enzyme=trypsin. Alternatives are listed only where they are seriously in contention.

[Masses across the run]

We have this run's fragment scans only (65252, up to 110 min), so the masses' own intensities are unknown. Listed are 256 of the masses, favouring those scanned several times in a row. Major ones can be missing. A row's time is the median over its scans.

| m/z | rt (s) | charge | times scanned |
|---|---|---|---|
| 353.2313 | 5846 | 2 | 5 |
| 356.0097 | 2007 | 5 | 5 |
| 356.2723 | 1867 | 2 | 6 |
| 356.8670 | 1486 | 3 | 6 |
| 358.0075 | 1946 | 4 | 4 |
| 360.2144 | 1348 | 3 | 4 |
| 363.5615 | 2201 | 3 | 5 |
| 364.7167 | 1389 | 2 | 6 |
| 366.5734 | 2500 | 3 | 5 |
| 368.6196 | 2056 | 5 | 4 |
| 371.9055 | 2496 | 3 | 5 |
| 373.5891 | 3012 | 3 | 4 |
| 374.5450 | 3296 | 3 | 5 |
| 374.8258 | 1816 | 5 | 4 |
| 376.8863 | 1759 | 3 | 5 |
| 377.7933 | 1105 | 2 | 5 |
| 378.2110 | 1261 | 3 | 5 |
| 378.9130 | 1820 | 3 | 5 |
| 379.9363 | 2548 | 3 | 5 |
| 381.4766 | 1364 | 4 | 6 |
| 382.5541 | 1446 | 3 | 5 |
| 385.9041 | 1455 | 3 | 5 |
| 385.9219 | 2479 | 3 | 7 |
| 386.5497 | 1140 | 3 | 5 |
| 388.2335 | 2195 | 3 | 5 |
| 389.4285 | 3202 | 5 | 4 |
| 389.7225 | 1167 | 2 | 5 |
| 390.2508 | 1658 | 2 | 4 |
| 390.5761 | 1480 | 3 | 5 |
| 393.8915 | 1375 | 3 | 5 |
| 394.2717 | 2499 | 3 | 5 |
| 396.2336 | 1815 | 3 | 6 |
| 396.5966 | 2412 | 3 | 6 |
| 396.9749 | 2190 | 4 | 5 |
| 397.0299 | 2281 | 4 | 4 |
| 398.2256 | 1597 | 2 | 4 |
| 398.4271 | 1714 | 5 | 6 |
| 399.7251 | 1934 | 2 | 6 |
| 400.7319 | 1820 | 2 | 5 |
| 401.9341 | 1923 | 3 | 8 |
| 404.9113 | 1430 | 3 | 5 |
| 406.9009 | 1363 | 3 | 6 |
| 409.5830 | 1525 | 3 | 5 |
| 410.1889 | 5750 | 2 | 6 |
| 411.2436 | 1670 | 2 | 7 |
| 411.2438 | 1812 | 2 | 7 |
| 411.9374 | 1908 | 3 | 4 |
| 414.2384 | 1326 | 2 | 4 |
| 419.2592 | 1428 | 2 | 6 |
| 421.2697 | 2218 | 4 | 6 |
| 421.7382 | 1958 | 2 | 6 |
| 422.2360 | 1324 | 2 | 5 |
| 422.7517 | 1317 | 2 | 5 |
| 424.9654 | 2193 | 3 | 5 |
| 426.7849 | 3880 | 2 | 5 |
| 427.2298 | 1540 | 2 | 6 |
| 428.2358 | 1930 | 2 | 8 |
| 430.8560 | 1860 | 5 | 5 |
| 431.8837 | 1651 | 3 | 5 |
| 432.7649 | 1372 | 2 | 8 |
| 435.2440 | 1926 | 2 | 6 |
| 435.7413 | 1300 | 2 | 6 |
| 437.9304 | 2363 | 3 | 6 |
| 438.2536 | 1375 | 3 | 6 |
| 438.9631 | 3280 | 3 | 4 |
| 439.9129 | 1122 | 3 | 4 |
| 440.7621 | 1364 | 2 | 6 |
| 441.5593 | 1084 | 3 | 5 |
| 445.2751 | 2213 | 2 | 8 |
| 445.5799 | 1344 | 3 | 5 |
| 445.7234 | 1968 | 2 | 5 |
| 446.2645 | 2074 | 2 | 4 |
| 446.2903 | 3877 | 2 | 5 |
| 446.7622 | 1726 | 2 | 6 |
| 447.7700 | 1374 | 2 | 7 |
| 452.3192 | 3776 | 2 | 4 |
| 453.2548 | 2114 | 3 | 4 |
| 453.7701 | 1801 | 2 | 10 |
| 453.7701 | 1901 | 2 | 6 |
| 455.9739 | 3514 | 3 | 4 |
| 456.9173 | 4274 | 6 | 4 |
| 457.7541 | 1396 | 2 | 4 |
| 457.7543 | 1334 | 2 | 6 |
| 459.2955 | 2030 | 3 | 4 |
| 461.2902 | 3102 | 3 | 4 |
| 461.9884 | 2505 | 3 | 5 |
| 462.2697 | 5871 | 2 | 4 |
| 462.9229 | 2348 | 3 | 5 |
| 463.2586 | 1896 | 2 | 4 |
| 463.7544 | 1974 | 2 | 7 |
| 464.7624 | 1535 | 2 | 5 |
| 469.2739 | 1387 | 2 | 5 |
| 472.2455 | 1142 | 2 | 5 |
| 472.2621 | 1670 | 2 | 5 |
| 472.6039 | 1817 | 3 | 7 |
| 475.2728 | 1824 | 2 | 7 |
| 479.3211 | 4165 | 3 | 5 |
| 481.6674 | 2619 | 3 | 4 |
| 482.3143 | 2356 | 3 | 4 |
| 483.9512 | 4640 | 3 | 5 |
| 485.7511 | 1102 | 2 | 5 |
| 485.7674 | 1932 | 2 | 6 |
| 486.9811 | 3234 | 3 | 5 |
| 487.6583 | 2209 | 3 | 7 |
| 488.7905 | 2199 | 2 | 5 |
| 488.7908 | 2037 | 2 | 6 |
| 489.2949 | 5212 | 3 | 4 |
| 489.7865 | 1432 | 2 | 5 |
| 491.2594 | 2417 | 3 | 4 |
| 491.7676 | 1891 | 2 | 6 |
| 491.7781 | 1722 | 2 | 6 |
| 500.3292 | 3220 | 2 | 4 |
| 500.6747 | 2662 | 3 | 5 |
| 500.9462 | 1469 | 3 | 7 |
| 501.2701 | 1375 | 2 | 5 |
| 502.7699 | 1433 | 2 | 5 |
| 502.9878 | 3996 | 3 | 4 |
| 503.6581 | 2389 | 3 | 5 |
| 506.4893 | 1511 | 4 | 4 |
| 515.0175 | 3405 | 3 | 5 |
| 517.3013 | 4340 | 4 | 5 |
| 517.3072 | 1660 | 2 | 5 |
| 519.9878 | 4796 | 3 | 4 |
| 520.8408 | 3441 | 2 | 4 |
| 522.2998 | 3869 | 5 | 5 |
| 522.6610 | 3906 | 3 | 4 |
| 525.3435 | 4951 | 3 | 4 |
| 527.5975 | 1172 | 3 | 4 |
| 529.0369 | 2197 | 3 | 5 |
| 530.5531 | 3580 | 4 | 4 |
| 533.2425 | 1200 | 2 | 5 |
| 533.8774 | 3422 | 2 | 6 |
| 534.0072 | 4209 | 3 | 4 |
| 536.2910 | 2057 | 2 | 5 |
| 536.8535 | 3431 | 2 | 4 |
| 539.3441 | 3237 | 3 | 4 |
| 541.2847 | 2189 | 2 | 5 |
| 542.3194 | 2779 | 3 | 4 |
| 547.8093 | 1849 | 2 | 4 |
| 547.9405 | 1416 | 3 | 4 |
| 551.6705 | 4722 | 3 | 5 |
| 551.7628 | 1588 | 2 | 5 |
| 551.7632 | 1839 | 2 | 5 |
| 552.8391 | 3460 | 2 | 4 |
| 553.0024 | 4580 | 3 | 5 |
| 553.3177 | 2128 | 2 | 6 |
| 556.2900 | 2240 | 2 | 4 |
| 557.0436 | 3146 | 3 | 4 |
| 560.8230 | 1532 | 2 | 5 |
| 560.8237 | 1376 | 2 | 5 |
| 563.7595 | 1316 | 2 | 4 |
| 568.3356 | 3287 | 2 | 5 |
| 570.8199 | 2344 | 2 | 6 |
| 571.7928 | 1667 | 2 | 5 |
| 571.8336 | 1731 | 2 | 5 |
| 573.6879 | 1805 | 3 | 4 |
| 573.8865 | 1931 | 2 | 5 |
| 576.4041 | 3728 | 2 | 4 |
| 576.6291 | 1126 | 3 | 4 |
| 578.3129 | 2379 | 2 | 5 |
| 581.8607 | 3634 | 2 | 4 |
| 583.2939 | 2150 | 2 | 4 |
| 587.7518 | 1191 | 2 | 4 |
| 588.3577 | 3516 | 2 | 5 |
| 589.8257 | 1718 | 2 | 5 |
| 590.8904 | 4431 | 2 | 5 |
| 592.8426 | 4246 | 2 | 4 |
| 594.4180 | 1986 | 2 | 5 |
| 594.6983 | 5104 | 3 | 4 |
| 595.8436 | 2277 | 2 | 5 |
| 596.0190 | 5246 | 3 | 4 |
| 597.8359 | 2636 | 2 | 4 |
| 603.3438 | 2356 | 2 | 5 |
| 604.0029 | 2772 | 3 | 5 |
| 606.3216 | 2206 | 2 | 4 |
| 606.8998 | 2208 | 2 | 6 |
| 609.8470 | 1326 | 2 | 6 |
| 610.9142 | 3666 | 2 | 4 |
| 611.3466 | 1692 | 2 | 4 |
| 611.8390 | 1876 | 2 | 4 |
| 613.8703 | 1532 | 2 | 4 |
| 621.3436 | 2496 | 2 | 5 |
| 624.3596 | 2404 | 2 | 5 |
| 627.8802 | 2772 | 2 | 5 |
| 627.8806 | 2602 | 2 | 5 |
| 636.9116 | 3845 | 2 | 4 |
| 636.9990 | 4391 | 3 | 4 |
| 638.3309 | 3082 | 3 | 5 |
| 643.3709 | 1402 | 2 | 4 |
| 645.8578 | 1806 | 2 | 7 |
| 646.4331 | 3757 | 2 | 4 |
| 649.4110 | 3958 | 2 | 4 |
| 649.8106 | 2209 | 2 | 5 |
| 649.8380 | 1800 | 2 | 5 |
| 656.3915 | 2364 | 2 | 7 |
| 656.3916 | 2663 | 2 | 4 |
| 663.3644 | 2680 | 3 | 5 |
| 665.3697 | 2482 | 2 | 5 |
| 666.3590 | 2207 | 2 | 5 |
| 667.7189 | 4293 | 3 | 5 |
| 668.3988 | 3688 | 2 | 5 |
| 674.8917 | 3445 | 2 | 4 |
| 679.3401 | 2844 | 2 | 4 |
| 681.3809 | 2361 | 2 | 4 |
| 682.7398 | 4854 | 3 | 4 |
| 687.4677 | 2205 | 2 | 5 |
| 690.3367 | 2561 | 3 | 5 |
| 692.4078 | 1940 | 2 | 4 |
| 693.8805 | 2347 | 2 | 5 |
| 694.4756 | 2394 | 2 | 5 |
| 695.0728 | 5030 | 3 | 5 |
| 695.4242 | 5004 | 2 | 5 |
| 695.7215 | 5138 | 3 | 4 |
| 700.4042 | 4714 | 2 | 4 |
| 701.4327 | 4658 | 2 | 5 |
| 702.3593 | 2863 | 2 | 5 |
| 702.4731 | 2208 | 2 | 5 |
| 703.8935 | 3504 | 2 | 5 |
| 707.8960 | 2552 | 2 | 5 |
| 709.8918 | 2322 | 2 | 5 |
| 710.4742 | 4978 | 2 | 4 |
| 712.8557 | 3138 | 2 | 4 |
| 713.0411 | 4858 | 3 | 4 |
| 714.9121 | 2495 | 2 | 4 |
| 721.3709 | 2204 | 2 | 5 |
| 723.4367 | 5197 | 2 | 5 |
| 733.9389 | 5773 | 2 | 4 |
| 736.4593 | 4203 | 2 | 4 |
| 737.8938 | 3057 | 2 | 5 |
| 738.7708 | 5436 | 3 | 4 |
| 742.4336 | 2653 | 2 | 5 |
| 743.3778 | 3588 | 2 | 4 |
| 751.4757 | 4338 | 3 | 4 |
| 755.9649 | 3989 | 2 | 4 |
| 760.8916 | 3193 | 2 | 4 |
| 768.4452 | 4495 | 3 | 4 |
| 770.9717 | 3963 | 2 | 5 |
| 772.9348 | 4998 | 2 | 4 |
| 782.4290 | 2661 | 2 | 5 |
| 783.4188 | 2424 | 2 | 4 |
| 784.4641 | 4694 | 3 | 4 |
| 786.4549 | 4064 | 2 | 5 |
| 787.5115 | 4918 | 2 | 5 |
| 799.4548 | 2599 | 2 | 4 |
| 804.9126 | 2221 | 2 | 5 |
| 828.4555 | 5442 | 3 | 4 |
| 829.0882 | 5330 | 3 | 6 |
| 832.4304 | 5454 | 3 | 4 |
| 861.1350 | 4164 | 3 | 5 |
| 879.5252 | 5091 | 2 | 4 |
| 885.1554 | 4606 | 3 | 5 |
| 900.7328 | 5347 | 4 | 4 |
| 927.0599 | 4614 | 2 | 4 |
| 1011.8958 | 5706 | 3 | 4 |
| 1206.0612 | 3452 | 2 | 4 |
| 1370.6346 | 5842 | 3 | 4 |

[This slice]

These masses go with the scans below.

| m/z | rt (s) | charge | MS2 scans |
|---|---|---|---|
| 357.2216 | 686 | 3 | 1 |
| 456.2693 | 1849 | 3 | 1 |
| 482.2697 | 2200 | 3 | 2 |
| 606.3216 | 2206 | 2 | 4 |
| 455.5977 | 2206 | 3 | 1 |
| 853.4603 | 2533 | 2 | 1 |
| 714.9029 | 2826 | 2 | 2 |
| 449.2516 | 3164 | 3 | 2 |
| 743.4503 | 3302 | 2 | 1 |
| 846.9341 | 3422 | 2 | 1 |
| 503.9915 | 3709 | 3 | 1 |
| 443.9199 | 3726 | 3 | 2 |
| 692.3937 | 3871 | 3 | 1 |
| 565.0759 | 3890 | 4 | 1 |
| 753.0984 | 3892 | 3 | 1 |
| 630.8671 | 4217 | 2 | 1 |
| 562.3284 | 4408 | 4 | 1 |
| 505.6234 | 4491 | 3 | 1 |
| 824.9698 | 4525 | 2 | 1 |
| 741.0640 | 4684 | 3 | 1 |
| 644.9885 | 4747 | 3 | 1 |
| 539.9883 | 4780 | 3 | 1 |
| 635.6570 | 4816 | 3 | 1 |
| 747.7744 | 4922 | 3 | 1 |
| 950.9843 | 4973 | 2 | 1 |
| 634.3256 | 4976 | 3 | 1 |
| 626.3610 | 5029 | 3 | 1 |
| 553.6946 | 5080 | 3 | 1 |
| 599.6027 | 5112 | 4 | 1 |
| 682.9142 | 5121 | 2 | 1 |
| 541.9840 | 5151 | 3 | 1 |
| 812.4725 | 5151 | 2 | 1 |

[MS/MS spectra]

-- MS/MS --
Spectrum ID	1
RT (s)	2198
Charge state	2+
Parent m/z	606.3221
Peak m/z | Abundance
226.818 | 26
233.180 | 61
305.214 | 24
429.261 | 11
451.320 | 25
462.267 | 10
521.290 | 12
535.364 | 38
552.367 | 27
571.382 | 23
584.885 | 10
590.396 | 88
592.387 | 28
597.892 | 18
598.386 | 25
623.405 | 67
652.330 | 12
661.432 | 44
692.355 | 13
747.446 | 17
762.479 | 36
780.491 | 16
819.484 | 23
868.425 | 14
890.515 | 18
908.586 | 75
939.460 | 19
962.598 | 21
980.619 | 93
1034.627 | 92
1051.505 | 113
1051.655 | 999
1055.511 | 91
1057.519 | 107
Proposed peptides:
1. (+304.21)-SEMTNAVR (90%)
Annotation: 305.214 tag ion | 652.330 b3 | 521.290 b2

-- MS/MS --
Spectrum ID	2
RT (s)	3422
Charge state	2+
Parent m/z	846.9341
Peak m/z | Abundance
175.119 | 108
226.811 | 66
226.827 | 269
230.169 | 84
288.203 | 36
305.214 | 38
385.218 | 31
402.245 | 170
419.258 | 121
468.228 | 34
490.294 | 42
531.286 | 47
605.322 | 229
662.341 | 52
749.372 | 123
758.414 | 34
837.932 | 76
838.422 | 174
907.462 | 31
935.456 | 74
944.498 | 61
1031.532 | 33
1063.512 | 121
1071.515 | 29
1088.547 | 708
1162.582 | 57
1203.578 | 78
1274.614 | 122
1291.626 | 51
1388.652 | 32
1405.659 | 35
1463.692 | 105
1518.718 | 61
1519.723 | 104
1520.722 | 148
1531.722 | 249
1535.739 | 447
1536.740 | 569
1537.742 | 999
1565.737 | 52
Proposed peptides:
1. (+304.21)-NADGSWQVENLR (99%)
Annotation: 1088.547 y9 | 605.322 b3 | 838.422 precursor-NH3 2+ | 402.245 y3 | 749.372 b5 | 1274.614 y11 | 1063.512 b7 | 419.258 b1 | 175.119 y1 | 1203.578 y10 | 837.932 precursor-H2O 2+ | 935.456 b6 | 944.498 y7 | 1162.582 b8 | 662.341 b4 | 1291.626 b9 | 531.286 y4 | 490.294 b2 | 305.214 tag ion | 288.203 y2 | 1405.659 b10 | 758.414 y6 | 1031.532 y8 | 1388.652 b10-NH3 | 907.462 a6 | 385.218 y3-NH3 | 1071.515 y9-NH3

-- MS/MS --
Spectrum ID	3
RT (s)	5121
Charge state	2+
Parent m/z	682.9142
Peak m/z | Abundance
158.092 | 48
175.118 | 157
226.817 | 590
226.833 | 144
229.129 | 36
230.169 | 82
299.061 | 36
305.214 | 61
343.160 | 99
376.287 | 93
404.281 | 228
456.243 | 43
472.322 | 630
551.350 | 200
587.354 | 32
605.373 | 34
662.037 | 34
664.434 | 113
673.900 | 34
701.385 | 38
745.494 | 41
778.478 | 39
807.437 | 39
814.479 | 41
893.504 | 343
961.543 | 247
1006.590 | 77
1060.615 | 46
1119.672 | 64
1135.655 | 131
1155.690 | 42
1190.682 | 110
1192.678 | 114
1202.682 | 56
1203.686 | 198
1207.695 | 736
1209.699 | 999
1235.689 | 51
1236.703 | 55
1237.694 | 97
Proposed peptides:
1. (+304.21)-VFINDLLAR (99%)
Annotation: 472.322 y4 | 893.504 b5 | 961.543 y8 | 404.281 b1 | 551.350 b2 | 175.118 y1 | 664.434 b3 | 343.160 int(IND) | 376.287 a1 | 1006.590 b6 | 1119.672 b7 | 305.214 tag ion | 158.092 y1-NH3 | 456.243 int(INDL) | 814.479 y7 | 778.478 b4 | 701.385 y6 | 229.129 y2-NH3 | 673.900 precursor-H2O 2+ | 587.354 y5

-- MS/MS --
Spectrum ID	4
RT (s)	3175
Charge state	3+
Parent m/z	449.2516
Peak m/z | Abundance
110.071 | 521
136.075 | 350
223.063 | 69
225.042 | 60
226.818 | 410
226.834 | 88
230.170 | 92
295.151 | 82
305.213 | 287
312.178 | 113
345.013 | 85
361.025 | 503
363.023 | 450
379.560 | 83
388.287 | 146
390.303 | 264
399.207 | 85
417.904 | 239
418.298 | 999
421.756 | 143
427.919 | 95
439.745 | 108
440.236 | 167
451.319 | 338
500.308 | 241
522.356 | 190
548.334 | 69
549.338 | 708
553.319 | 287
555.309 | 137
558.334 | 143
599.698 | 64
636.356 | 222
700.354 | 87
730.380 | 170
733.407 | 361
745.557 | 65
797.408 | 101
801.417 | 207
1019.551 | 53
Proposed peptides:
1. (+304.21)-IMPM(+15.99)LQHR (99%)
Annotation: 418.298 b1 | 549.338 b2 | 110.071 imm. H | 733.407 y6-CH4SO | 305.213 tag ion | 553.319 y4 | 390.303 a1 | 636.356 y5-CH4SO | 440.236 y3 | 312.178 y2 | 797.408 y6 | 427.919 precursor-CH4SO 3+ | 700.354 y5 | 399.207 y6 2+ | 295.151 y2-NH3

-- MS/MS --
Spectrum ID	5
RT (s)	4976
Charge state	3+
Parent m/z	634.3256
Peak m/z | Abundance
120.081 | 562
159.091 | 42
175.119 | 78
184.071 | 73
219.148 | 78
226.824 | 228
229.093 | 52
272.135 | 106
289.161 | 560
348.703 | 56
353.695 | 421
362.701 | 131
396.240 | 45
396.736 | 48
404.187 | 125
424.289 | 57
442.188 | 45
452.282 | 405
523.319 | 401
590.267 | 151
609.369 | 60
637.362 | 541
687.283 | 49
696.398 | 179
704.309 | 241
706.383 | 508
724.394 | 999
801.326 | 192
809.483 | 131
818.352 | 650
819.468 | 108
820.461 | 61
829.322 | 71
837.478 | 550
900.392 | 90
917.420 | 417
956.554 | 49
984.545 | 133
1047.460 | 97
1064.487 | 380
Proposed peptides:
1. (+304.21)-FANSLFVNNWDNR (99%)
Annotation: 724.394 b4 | 818.352 y6 | 120.081 imm. F | 289.161 y2 | 837.478 b5 | 637.362 b3 | 706.383 b4-H2O | 917.420 y7 | 452.282 b1 | 523.319 b2 | 1064.487 y8 | 704.309 y5 | 801.326 y6-NH3 | 696.398 a4 | 590.267 y4 | 984.545 b6 | 809.483 a5 | 404.187 y3 | 819.468 b5-H2O | 272.135 y2-NH3 | 1047.460 y8-NH3 | 900.392 y7-NH3 | 175.119 y1 | 609.369 a3 | 424.289 a1 | 229.093 int(NN) | 687.283 y5-NH3 | 956.554 a6 | 159.091 imm. W

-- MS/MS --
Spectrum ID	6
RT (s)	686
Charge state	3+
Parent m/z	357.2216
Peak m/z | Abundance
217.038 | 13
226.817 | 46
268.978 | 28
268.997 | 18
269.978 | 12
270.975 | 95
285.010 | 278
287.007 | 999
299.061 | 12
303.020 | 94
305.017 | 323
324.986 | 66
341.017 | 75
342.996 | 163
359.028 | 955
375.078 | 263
Proposed peptides: unassigned

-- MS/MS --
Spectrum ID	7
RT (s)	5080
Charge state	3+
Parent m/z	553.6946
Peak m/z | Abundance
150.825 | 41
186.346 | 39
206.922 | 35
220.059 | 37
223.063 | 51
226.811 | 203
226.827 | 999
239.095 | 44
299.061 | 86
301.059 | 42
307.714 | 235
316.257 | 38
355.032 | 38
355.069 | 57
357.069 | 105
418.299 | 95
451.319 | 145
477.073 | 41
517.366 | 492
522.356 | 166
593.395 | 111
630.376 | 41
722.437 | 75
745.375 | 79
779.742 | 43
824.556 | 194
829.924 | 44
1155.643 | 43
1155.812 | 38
Proposed peptides:
1. (+304.21)-LVPPLIEAAK(+304.21) (99%)
Annotation: 517.366 b2 | 824.556 b5 | 522.356 y2 | 451.319 y1 | 593.395 y3 | 418.299 b1 | 722.437 y4

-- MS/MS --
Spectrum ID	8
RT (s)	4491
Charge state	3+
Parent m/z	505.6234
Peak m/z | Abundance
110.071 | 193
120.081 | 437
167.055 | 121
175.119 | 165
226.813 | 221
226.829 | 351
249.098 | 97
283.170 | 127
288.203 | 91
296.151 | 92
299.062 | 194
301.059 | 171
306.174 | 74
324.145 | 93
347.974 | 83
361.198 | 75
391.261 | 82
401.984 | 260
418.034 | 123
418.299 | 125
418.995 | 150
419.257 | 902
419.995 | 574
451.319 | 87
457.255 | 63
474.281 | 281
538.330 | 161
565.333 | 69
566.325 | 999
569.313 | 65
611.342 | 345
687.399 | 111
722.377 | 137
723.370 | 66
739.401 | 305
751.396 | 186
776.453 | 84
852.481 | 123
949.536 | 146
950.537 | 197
Proposed peptides:
1. (+304.21)-NFPLQHWLR (99%)
Annotation: 566.325 b2 | 419.257 b1 | 120.081 imm. F | 611.342 y4 | 739.401 y5 | 474.281 y3 | 110.071 imm. H | 175.119 y1 | 538.330 a2 | 949.536 y7 | 722.377 y5-NH3 | 852.481 y6 | 324.145 int(HW) | 296.151 int(HW-CO) | 288.203 y2 | 391.261 a1 | 306.174 y4 2+ | 457.255 y3-NH3

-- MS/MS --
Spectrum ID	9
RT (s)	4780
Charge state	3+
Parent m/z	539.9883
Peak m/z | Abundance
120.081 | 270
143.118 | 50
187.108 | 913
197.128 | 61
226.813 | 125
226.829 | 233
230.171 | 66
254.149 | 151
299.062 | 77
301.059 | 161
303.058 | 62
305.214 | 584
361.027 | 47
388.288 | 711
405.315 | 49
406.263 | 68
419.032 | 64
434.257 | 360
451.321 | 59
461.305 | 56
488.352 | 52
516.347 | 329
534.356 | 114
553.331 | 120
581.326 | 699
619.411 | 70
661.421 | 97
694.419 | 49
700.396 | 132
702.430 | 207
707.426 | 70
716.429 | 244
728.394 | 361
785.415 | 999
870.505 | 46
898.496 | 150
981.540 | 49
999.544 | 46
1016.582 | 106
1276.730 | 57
Proposed peptides:
1. (+304.21)-EFFGLTK(+304.21)PA (99%)
Annotation: 785.415 b4 | 187.108 y2 | 581.326 b2 | 305.214 tag ion | 728.394 b3 | 434.257 b1 | 516.347 int(TK(+304.21)-H2O) | 120.081 imm. F | 716.429 b7 2+ | 898.496 b5 | 700.396 a3 | 553.331 a2 | 534.356 int(TK(+304.21)) | 619.411 y3 | 707.426 b7-H2O 2+ | 406.263 a1 | 981.540 b6-H2O | 870.505 a5 | 999.544 b6

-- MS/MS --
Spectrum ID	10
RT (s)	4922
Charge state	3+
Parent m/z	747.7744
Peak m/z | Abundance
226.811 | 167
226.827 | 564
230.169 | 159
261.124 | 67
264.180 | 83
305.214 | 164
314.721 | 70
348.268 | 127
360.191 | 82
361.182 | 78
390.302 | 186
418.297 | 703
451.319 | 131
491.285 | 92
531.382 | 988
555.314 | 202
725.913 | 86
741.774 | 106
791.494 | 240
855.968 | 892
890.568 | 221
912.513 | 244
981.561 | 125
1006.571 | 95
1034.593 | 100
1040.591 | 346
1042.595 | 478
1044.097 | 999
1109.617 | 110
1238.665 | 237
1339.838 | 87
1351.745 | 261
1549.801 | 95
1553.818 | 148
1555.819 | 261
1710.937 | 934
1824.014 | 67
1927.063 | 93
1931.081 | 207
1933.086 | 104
Proposed peptides:
1. (+304.21)-LIPYVIEQTSK(+304.21)GER (99%)
Annotation: 531.382 b2 | 1710.937 y12 | 855.968 y12 2+ | 418.297 b1 | 1351.745 y9 | 912.513 y13 2+ | 791.494 b4 | 1238.665 y8 | 890.568 b5 | 555.314 y7 2+ | 390.302 a1 | 305.214 tag ion | 981.561 y6 | 1109.617 y7 | 741.774 precursor-H2O 3+ | 491.285 y6 2+ | 725.913 y10 2+ | 360.191 int(PYV) | 361.182 y3 | 1824.014 y13 | 261.124 int(PY)

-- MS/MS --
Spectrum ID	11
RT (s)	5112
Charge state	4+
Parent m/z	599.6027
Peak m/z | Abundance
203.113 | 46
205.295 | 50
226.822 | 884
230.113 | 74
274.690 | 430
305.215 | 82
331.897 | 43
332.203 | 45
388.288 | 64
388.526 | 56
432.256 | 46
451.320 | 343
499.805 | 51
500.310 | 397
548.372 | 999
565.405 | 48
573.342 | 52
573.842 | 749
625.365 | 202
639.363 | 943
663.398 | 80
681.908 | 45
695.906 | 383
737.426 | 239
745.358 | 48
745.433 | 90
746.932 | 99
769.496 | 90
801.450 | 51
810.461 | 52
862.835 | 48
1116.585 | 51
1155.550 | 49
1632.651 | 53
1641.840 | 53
Proposed peptides:
1. (+304.21)-K(+304.21)FDFMITQLDPK(+304.21) (99%)
Annotation: 548.372 y2 | 639.363 b5 2+ | 573.842 b4 2+ | 274.690 y2 2+ | 500.310 b3 2+ | 695.906 b6 2+ | 451.320 y1 | 737.426 b7-H2O 2+ | 625.365 y8 2+ | 305.215 tag ion | 663.398 y3 | 230.113 int(TQ) | 1641.840 y11-NH3 | 810.461 b8 2+ | 801.450 b8-H2O 2+ | 332.203 y3 2+

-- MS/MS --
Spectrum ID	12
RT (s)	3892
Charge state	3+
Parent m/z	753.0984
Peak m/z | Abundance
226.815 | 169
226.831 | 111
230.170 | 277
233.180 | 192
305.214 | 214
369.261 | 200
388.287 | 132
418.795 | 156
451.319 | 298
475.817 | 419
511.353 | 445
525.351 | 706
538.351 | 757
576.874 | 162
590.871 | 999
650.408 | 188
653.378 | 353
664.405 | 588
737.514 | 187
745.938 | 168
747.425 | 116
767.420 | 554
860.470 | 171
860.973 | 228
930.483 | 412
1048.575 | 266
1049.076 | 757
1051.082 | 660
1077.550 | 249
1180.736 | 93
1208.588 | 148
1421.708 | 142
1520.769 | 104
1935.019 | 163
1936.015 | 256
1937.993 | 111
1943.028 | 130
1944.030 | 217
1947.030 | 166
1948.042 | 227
Proposed peptides:
1. (+304.21)-K(+304.21)VGGVMFYNDSK(+304.21) (99%)
Annotation: 590.871 b6 2+ | 538.351 y2 | 525.351 b5 2+ | 664.405 b7 2+ | 767.420 y4 | 475.817 b4 2+ | 930.483 y5 | 653.378 y3 | 451.319 y1 | 1077.550 y6 | 860.973 b10 2+ M+1 | 305.214 tag ion | 369.261 b1 2+ | 737.514 b1 | 860.470 b10 2+ | 745.938 b8 2+ | 418.795 b2 2+ | 1208.588 y7 | 1421.708 y10 | 747.425 precursor-NH3 3+ | 1520.769 y11 | 1180.736 b6

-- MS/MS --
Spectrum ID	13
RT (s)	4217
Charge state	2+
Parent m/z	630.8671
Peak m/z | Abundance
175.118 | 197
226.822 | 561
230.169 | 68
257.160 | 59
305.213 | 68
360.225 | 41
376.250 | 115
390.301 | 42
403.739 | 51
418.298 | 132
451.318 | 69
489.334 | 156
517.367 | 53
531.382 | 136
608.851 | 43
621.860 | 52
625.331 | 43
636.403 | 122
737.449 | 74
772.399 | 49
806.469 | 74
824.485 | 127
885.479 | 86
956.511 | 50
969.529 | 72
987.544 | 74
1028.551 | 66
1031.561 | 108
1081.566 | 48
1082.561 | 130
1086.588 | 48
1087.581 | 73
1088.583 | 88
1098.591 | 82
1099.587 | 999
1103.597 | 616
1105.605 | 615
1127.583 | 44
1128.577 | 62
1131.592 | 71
Proposed peptides:
1. (+304.21)-ALFTSYVR (99%)
Annotation: 175.118 y1 | 489.334 b2 | 824.485 b5 | 636.403 b3 | 376.250 b1 | 885.479 y7 | 737.449 b4 | 806.469 b5-H2O | 987.544 b6 | 969.529 b6-H2O | 305.213 tag ion | 257.160 y2-NH3 | 621.860 precursor-H2O 2+ | 772.399 y6 | 625.331 y5

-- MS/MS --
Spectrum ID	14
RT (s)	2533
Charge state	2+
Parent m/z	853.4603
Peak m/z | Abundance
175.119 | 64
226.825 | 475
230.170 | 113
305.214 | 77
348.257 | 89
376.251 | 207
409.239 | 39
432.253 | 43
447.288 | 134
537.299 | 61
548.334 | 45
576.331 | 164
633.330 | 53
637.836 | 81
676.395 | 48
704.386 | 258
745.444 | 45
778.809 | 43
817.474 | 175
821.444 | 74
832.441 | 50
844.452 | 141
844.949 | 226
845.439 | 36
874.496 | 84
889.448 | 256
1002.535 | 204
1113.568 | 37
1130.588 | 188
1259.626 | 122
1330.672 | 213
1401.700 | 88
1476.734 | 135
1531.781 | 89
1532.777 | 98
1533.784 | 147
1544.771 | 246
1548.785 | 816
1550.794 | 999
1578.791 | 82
Proposed peptides:
1. (+304.21)-AAEQLGQANSAVSR (99%)
Annotation: 704.386 b4 | 889.448 y9 | 844.949 precursor-NH3 2+ | 1330.672 y13 | 376.251 b1 | 1130.588 y11 | 817.474 b5 | 576.331 b3 | 844.452 precursor-H2O 2+ | 447.288 b2 | 1259.626 y12 | 348.257 a1 | 874.496 b6 | 305.214 tag ion | 175.119 y1 | 633.330 y6 | 676.395 a4 | 548.334 a3 | 432.253 y4 | 1113.568 y11-NH3

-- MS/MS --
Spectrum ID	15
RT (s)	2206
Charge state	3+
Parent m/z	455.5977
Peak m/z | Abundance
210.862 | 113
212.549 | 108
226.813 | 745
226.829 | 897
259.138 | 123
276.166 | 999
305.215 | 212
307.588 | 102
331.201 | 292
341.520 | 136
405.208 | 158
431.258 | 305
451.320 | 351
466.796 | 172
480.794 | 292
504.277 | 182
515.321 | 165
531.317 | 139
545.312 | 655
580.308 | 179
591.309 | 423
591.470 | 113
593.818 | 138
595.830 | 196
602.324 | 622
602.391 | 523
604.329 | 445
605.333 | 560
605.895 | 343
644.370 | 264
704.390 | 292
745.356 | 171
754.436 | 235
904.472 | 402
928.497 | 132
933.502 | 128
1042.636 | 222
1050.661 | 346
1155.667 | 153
Proposed peptides:
1. (+304.21)-RAELSVETR (99%)
Annotation: 276.166 y2 | 545.312 b7 2+ | 591.309 y5 | 904.472 y8 | 431.258 b5 2+ | 480.794 b6 2+ | 704.390 y6 | 331.201 b3 2+ | 644.370 b3-NH3 | 305.215 tag ion | 504.277 y4 | 515.321 b2-NH3 | 405.208 y3 | 259.138 y2-NH3

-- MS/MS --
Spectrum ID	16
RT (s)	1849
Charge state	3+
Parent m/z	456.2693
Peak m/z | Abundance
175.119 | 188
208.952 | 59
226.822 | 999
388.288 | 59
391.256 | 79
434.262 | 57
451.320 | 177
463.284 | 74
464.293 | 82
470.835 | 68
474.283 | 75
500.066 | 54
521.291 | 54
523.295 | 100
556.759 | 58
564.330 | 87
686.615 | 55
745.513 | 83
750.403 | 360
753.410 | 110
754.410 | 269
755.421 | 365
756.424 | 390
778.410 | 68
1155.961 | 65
Proposed peptides: no reliable match

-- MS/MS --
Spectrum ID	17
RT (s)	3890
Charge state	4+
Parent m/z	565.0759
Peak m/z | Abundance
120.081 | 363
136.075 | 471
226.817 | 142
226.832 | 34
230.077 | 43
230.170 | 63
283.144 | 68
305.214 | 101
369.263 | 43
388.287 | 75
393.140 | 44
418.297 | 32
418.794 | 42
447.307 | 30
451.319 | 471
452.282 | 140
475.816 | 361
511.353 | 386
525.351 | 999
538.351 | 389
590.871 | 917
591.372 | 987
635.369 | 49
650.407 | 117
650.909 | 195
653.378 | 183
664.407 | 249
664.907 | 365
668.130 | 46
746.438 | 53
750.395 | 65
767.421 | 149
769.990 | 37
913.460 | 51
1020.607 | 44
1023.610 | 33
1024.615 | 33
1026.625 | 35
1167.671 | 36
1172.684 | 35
The same neutral mass as scan 12, at another charge and at about the same time. The peaks in common include that scan's b4 2+, b5 2+, b6 2+, b7 2+, y1, y2, y3 and y4.
Proposed peptides:
1. (+304.21)-K(+304.21)VGGVMFYNDSK(+304.21) (99%)
Annotation: 525.351 b5 2+ | 591.372 b6 2+ M+1 | 590.871 b6 2+ | 136.075 imm. Y | 451.319 y1 | 538.351 y2 | 664.907 b7 2+ M+1 | 120.081 imm. F | 475.816 b4 2+ | 664.407 b7 2+ | 653.378 y3 | 767.421 y4 | 305.214 tag ion | 750.395 y4-NH3 | 913.460 y5-NH3 | 635.369 y3-H2O | 393.140 int(YND) | 369.263 b1 2+ | 230.077 int(ND) | 418.794 b2 2+ | 447.307 b3 2+

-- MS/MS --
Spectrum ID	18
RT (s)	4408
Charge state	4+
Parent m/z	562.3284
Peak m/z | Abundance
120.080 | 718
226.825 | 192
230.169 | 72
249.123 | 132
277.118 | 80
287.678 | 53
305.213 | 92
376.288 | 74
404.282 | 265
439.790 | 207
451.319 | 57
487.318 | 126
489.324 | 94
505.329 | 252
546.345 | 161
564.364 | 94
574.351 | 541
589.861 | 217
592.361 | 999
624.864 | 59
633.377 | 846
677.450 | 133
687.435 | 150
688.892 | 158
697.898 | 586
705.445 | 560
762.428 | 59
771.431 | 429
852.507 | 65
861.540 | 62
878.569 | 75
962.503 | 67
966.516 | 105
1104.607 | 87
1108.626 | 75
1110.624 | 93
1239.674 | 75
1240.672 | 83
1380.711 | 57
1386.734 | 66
Proposed peptides:
1. (+304.21)-VTSIFESSNVGTLK(+304.21)R (99%)
Annotation: 592.361 b3 | 633.377 y9 2+ | 120.080 imm. F | 697.898 y10 2+ | 705.445 b4 | 574.351 b3-H2O | 771.431 y11 2+ | 404.282 b1 | 505.329 b2 | 589.861 y8 2+ | 439.790 y5 2+ | 546.345 y7 2+ | 688.892 y10-H2O 2+ | 687.435 b4-H2O | 677.450 a4 | 249.123 int(FE-CO) | 487.318 b2-H2O | 564.364 a3 | 489.324 y6 2+ | 305.213 tag ion | 277.118 int(FE) | 878.569 y5 | 376.288 a1 | 852.507 b5 | 861.540 y5-NH3 | 624.864 y9-NH3 2+ | 762.428 y11-H2O 2+

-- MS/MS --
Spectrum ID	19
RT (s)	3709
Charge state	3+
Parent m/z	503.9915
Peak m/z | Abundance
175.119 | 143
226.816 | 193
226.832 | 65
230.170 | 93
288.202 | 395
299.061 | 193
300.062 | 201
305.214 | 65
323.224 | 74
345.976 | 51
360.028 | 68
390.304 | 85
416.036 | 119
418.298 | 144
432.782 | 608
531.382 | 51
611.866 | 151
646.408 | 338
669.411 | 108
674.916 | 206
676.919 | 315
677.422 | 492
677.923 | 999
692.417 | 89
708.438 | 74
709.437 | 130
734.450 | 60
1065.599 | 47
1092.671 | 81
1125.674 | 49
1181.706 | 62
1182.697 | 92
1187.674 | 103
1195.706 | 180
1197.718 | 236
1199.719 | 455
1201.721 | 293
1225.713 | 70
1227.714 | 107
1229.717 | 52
Proposed peptides:
1. (+304.21)-IIDLSGK(+304.21)R (95%)
Annotation: 432.782 y5 2+ | 646.408 b3 | 418.298 b1 | 175.119 y1 | 390.304 a1 | 1092.671 y7 | 305.214 tag ion | 734.450 y4-NH3 | 531.382 b2

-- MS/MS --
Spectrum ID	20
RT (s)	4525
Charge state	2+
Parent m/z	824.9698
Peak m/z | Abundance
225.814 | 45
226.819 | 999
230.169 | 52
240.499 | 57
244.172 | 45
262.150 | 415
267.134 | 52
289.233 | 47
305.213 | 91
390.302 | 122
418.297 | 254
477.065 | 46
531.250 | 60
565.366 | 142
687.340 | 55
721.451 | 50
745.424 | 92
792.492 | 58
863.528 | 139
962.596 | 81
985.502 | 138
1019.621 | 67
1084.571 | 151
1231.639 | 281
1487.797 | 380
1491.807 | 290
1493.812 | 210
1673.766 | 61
Proposed peptides:
1. (+304.21)-LFVGAAVGVGPDSR (99%)
Annotation: 262.150 y2 | 1231.639 y13 | 418.297 b1 | 1084.571 y12 | 565.366 b2 | 863.528 b6 | 985.502 y11 | 390.302 a1 | 305.213 tag ion | 962.596 b7 | 1019.621 b8 | 531.250 y5 | 792.492 b5 | 687.340 y7 | 721.451 b4

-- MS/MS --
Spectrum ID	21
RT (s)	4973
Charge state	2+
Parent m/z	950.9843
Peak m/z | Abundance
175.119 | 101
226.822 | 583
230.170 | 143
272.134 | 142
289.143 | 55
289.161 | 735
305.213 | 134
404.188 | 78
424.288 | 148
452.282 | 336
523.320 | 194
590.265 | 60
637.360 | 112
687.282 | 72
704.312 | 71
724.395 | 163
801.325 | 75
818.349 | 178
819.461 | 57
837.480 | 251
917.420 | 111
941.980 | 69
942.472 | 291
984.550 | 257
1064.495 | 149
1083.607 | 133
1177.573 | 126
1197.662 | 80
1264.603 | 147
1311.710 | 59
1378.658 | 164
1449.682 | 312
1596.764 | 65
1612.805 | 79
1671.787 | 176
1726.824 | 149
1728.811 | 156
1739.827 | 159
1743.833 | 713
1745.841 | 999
Same neutral mass as scan 5, in a different charge state and at about the same time. Recurring here: scan 5's y1, y2, y3, y4, y5, y6, y7 and y8.
Proposed peptides:
1. (+304.21)-FANSLFVNNWDNR (99%)
Annotation: 289.161 y2 | 452.282 b1 | 1449.682 y12 | 942.472 precursor-NH3 2+ | 984.550 b6 | 837.480 b5 | 523.320 b2 | 818.349 y6 | 1378.658 y11 | 724.395 b4 | 1726.824 b12 | 1064.495 y8 | 424.288 a1 | 1264.603 y10 | 272.134 y2-NH3 | 305.213 tag ion | 1083.607 b7 | 1177.573 y9 | 637.360 b3 | 917.420 y7 | 175.119 y1 | 1197.662 b8 | 1612.805 b11 | 404.188 y3 | 801.325 y6-NH3 | 687.282 y5-NH3 | 704.312 y5 | 941.980 precursor-H2O 2+ | 590.265 y4 | 1311.710 b9 | 819.461 b5-H2O

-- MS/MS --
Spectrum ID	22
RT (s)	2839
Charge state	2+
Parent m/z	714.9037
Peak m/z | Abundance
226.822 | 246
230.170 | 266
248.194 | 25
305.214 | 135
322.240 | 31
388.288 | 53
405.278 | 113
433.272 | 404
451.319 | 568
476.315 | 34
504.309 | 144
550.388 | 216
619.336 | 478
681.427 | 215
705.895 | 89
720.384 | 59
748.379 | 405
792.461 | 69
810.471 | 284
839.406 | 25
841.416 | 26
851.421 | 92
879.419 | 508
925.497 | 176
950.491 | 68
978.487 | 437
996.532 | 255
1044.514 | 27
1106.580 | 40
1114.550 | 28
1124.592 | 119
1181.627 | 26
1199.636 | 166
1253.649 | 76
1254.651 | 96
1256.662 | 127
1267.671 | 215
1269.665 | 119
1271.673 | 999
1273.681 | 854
Proposed peptides:
1. (+304.21)-QADEMVK(+304.21) (99%)
Annotation: 451.319 y1 | 879.419 b5 | 619.336 b3 | 978.487 b6 | 748.379 b4 | 433.272 b1 | 810.471 y4 | 996.532 y6 | 550.388 y2 | 681.427 y3 | 925.497 y5 | 504.309 b2 | 305.214 tag ion | 405.278 a1 | 851.421 a5 | 705.895 precursor-H2O 2+ | 792.461 y4-H2O | 950.491 a6 | 720.384 a4 | 476.315 a2

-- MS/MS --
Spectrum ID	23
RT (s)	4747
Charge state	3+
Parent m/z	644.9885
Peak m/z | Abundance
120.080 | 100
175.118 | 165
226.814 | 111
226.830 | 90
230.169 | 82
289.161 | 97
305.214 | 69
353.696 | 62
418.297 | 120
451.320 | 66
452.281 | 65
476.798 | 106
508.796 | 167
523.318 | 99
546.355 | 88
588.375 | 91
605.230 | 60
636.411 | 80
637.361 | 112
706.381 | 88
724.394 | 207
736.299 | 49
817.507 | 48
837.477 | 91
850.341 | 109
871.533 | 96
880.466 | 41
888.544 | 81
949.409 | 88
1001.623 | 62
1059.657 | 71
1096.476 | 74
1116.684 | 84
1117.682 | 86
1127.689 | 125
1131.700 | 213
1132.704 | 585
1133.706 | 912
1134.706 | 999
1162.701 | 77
Against scan 5, this peptide measures about 31.99 Da heavier. Recurring here: that scan's b1, b2, b3, b4, b5, y1 and y2. Shifted by that mass: that scan's y5 to 736.299, y6 to 850.341, y7 to 949.409, y8 to 1096.476.
Proposed peptides:
1. (+304.21)-FANSLFVNNW(+31.99)DNR (85%)
2. other (15%)
Annotation: 724.394 b4 | 175.118 y1 | 637.361 b3 | 850.341 y6 | 120.080 imm. F | 523.318 b2 | 289.161 y2 | 837.477 b5 | 706.381 b4-H2O | 949.409 y7 | 1096.476 y8 | 305.214 tag ion | 452.281 b1 | 605.230 y4-NH3 | 736.299 y5

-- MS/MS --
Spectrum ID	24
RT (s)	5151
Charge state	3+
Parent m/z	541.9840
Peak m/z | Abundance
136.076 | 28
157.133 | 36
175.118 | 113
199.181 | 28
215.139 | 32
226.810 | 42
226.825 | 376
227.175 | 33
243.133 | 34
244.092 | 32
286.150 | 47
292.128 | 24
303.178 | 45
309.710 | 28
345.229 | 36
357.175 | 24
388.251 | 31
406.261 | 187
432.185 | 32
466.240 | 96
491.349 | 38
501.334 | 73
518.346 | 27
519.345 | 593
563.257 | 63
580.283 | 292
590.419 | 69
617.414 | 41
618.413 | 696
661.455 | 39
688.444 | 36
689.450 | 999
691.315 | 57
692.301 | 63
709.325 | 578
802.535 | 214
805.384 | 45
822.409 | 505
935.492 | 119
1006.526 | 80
Proposed peptides:
1. (+304.21)-TLVAILENYQR (99%)
Annotation: 689.450 b4 | 618.413 b3 | 519.345 b2 | 709.325 y5 | 822.409 y6 | 580.283 y4 | 802.535 b5 | 406.261 b1 | 935.492 y7 | 175.118 y1 | 466.240 y3 | 1006.526 y8 | 501.334 b2-H2O | 590.419 a3 | 563.257 y4-NH3 | 692.301 y5-NH3 | 691.315 y5-H2O | 286.150 y2-NH3 | 303.178 y2 | 805.384 y6-NH3 | 661.455 a4 | 491.349 a2 | 243.133 int(LE) | 227.175 int(IL) | 215.139 int(LE-CO) | 244.092 int(EN) | 136.076 imm. Y | 199.181 int(IL-CO) | 357.175 int(LEN) | 292.128 int(YQ)

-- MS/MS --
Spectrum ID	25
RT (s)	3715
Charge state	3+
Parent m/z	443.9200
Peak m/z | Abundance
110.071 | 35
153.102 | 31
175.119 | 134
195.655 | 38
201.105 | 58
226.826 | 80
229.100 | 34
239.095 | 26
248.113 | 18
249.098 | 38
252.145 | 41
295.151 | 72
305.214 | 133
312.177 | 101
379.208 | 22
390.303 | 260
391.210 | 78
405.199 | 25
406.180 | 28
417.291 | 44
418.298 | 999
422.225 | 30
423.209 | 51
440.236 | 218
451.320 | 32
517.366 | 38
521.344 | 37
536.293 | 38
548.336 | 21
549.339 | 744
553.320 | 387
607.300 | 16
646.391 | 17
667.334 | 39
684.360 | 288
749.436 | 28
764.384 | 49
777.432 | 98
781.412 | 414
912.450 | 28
Relative to scan 4, this peptide measures about 15.99 Da lighter. The peaks in common include scan 4's b1, b2, y2, y3 and y4. Shifted by that mass, divided by the ion's charge: scan 4's y5 to 684.360, y6 to 781.412, y6 2+ to 391.210.
Proposed peptides:
1. (+304.21)-IMPMLQHR (99%)
Annotation: 418.298 b1 | 549.339 b2 | 781.412 y6 | 553.320 y4 | 684.360 y5 | 390.303 a1 | 440.236 y3 | 175.119 y1 | 305.214 tag ion | 312.177 y2 | 777.432 b4 | 391.210 y6 2+ | 295.151 y2-NH3 | 201.105 int(MP-CO) | 423.209 y3-NH3 | 764.384 y6-NH3 | 667.334 y5-NH3 | 536.293 y4-NH3 | 521.344 a2 | 110.071 imm. H | 229.100 int(MP) | 422.225 y3-H2O | 749.436 a4 | 912.450 y7 | 379.208 int(LQH) | 646.391 b3 | 607.300 int(PMLQH)

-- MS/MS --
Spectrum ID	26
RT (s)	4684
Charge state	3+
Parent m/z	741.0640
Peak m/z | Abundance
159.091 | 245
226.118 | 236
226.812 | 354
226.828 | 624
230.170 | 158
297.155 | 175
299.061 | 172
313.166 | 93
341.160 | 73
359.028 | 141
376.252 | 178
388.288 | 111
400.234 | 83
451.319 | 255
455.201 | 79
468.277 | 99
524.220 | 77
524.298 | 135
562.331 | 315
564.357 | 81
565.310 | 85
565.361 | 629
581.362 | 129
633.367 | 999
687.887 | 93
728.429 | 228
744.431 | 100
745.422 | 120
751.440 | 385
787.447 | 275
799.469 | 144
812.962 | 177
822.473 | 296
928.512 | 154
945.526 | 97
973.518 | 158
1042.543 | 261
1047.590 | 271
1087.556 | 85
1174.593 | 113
Proposed peptides:
1. (+304.21)-AWAPGWNSPQAWNK(+304.21) (99%)
Annotation: 633.367 b3 | 565.361 y2 | 751.440 y3 | 562.331 b2 | 822.473 y4 | 787.447 b5 | 1047.590 y6 | 451.319 y1 | 159.091 imm. W | 226.118 int(PQ) | 376.252 b1 | 297.155 int(PQA) | 973.518 b6 | 524.298 y6 2+ | 1174.593 b8 | 945.526 a6 | 1087.556 b7 | 455.201 int(PGWN) | 341.160 int(PGW)

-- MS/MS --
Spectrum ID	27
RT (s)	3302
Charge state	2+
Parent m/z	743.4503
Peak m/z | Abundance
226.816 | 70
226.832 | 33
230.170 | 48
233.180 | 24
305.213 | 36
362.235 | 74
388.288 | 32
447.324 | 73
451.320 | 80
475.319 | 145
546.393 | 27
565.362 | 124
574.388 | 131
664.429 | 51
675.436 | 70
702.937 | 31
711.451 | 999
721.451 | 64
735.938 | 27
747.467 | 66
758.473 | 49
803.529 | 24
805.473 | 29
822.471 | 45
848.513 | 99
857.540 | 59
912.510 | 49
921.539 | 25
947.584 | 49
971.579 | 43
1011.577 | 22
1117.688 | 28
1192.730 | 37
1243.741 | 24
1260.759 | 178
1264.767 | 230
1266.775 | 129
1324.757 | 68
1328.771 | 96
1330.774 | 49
Proposed peptides:
1. (+304.21)-GLVTM(+15.99)VNK(+304.21) (99%)
Annotation: 711.451 precursor-CH4SO 2+ | 475.319 b2 | 574.388 b3 | 565.362 y2 | 848.513 y5-CH4SO | 451.320 y1 | 362.235 b1 | 447.324 a2 | 675.436 b4 | 747.467 y4-CH4SO | 857.540 b6-CH4SO | 664.429 y3 | 947.584 y6-CH4SO | 758.473 b5-CH4SO | 912.510 y5 | 822.471 b5 | 971.579 b7-CH4SO | 305.213 tag ion | 546.393 a3 | 921.539 b6 | 1011.577 y6

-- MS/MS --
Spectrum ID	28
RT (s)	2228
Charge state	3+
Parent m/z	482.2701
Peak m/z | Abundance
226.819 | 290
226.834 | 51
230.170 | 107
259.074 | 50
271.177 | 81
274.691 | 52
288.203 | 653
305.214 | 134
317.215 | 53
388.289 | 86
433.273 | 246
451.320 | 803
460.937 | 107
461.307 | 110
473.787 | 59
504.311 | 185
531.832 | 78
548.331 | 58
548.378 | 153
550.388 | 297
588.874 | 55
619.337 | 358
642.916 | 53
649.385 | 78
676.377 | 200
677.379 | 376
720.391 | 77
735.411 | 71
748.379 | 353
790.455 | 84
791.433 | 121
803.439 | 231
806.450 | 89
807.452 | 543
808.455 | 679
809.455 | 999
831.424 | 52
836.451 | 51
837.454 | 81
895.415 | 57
Relative to scan 22, this peptide measures about 16.00 Da heavier. Recurring here: scan 22's b1, b2, b3, b4, y1 and y2. Shifted by that mass: scan 22's b5 to 895.415.
Proposed peptides:
1. (+304.21)-QADEM(+15.99)VK(+304.21) (99%)
Annotation: 451.320 y1 | 808.455 y4-H2O | 619.337 b3 | 748.379 b4 | 550.388 y2 | 433.273 b1 | 504.311 b2 | 305.214 tag ion | 460.937 precursor-CH4SO 3+ | 895.415 b5

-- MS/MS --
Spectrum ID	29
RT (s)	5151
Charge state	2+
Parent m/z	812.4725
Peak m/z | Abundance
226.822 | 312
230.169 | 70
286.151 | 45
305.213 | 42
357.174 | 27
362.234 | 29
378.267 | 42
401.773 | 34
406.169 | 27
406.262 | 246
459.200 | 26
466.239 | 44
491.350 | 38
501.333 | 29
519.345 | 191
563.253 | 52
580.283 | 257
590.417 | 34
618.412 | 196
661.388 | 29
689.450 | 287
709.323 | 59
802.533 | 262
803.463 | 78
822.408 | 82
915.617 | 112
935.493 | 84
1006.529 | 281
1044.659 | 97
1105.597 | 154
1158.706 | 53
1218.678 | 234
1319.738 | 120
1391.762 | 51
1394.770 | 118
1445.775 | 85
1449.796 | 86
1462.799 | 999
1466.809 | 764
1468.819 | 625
The same neutral mass as scan 24, in a different charge state and at about the same time. Shared peaks include that scan's b4, b5, y3, y4, y5, y6, y7 and y8.
Proposed peptides:
1. (+304.21)-TLVAILENYQR (99%)
Annotation: 689.450 b4 | 1006.529 y8 | 802.533 b5 | 580.283 y4 | 406.262 b1 | 1218.678 y10 | 618.412 b3 | 519.345 b2 | 1105.597 y9 | 915.617 b6 | 1044.659 b7 | 935.493 y7 | 822.408 y6 | 803.463 precursor-H2O 2+ | 709.323 y5 | 1158.706 b8 | 563.253 y4-NH3 | 286.151 y2-NH3 | 466.239 y3 | 378.267 a1 | 305.213 tag ion | 491.350 a2 | 590.417 a3 | 501.333 b2-H2O | 406.169 int(NYQ) | 357.174 int(LEN)

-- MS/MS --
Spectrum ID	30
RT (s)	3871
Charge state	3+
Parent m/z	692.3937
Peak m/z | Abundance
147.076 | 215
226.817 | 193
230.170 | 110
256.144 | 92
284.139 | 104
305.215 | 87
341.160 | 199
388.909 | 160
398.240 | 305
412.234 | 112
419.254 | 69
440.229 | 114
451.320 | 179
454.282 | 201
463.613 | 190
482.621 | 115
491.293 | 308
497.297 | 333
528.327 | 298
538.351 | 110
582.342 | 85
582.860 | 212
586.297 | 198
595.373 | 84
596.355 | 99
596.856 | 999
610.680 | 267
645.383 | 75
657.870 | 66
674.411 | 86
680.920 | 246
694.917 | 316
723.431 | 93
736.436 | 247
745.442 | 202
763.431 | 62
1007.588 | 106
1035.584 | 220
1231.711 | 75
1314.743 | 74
Proposed peptides:
1. (+304.21)-NFGK(+304.21)HPVTPWGVQ (99%)
Annotation: 596.856 b5 2+ | 694.917 b7 2+ | 528.327 b4 2+ | 736.436 b8-H2O 2+ | 147.076 y1 | 745.442 b8 2+ | 341.160 int(PWG) | 586.297 y5 | 440.229 int(PWGV) | 305.215 tag ion | 645.383 b6 2+ | 419.254 b1

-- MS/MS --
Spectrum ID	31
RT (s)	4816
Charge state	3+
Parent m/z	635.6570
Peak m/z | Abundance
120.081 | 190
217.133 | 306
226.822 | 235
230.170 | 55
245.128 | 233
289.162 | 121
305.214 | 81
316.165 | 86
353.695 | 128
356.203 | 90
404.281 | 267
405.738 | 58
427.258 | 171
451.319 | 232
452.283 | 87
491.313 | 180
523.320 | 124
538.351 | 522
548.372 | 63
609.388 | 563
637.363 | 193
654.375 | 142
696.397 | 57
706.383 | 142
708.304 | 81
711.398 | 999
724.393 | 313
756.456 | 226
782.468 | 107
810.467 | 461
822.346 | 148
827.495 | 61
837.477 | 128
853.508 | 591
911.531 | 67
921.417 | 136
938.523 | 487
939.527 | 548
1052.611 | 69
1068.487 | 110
Relative to scan 5, the neutral mass is about 3.99 Da heavier. Shared peaks include that scan's b1, b2, b3, b4, b5 and y2. Shifted by that mass: scan 5's y5 to 708.304, y6 to 822.346, y7 to 921.417, y8 to 1068.487.
Proposed peptides:
1. (+304.21)-FANSLFVNNW(+3.99)DNR (85%)
2. other (15%)
Annotation: 724.393 b4 | 637.363 b3 | 120.081 imm. F | 822.346 y6 | 706.383 b4-H2O | 921.417 y7 | 837.477 b5 | 523.320 b2 | 289.162 y2 | 1068.487 y8 | 452.283 b1 | 305.214 tag ion | 708.304 y5 | 696.397 a4

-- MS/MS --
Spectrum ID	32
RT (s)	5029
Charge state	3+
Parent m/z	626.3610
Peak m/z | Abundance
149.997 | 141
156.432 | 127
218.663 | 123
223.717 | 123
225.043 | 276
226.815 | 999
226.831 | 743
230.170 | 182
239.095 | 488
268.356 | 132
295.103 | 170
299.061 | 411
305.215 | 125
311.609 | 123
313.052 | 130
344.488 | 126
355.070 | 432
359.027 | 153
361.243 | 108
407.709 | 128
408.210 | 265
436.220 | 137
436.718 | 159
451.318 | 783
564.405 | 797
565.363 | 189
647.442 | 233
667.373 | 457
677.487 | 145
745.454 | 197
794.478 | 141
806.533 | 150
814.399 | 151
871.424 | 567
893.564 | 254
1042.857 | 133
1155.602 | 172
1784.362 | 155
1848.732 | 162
Proposed peptides:
1. (+304.21)-GFTGM(+15.99)GLSELLK(+304.21) (99%)
Annotation: 564.405 y2 | 451.318 y1 | 871.424 b6 | 667.373 b4 | 893.564 y5 | 814.399 b5 | 806.533 y4 | 677.487 y3 | 305.215 tag ion

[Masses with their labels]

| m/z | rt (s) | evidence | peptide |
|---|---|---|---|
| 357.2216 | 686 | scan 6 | unlabelled |
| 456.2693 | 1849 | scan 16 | unlabelled |
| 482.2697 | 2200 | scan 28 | (+304.21)-QADEM(+15.99)VK(+304.21) |
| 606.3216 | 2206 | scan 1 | (+304.21)-SEMTNAVR |
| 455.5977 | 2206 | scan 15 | (+304.21)-RAELSVETR |
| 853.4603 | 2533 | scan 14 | (+304.21)-AAEQLGQANSAVSR |
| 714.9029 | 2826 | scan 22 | (+304.21)-QADEMVK(+304.21) |
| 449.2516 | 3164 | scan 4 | (+304.21)-IMPM(+15.99)LQHR |
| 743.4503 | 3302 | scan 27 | (+304.21)-GLVTM(+15.99)VNK(+304.21) |
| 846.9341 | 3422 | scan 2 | (+304.21)-NADGSWQVENLR |
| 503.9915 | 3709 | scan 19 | (+304.21)-IIDLSGK(+304.21)R |
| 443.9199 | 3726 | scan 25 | (+304.21)-IMPMLQHR |
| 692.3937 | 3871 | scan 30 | (+304.21)-NFGK(+304.21)HPVTPWGVQ |
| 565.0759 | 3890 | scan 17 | (+304.21)-K(+304.21)VGGVMFYNDSK(+304.21) |
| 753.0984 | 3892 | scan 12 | (+304.21)-K(+304.21)VGGVMFYNDSK(+304.21) |
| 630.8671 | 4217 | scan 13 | (+304.21)-ALFTSYVR |
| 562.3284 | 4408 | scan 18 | (+304.21)-VTSIFESSNVGTLK(+304.21)R |
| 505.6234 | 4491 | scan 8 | (+304.21)-NFPLQHWLR |
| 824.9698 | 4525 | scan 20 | (+304.21)-LFVGAAVGVGPDSR |
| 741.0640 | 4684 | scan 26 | (+304.21)-AWAPGWNSPQAWNK(+304.21) |
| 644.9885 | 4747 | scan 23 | (+304.21)-FANSLFVNNW(+31.99)DNR |
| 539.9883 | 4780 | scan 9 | (+304.21)-EFFGLTK(+304.21)PA |
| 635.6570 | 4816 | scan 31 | (+304.21)-FANSLFVNNW(+3.99)DNR |
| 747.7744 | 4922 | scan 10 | (+304.21)-LIPYVIEQTSK(+304.21)GER |
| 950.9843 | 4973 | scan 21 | (+304.21)-FANSLFVNNWDNR |
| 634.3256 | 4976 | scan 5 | (+304.21)-FANSLFVNNWDNR |
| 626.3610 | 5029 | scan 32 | (+304.21)-GFTGM(+15.99)GLSELLK(+304.21) |
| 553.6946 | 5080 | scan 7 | (+304.21)-LVPPLIEAAK(+304.21) |
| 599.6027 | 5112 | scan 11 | (+304.21)-K(+304.21)FDFMITQLDPK(+304.21) |
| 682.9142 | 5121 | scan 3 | (+304.21)-VFINDLLAR |
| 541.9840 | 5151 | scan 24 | (+304.21)-TLVAILENYQR |
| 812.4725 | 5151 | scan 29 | (+304.21)-TLVAILENYQR |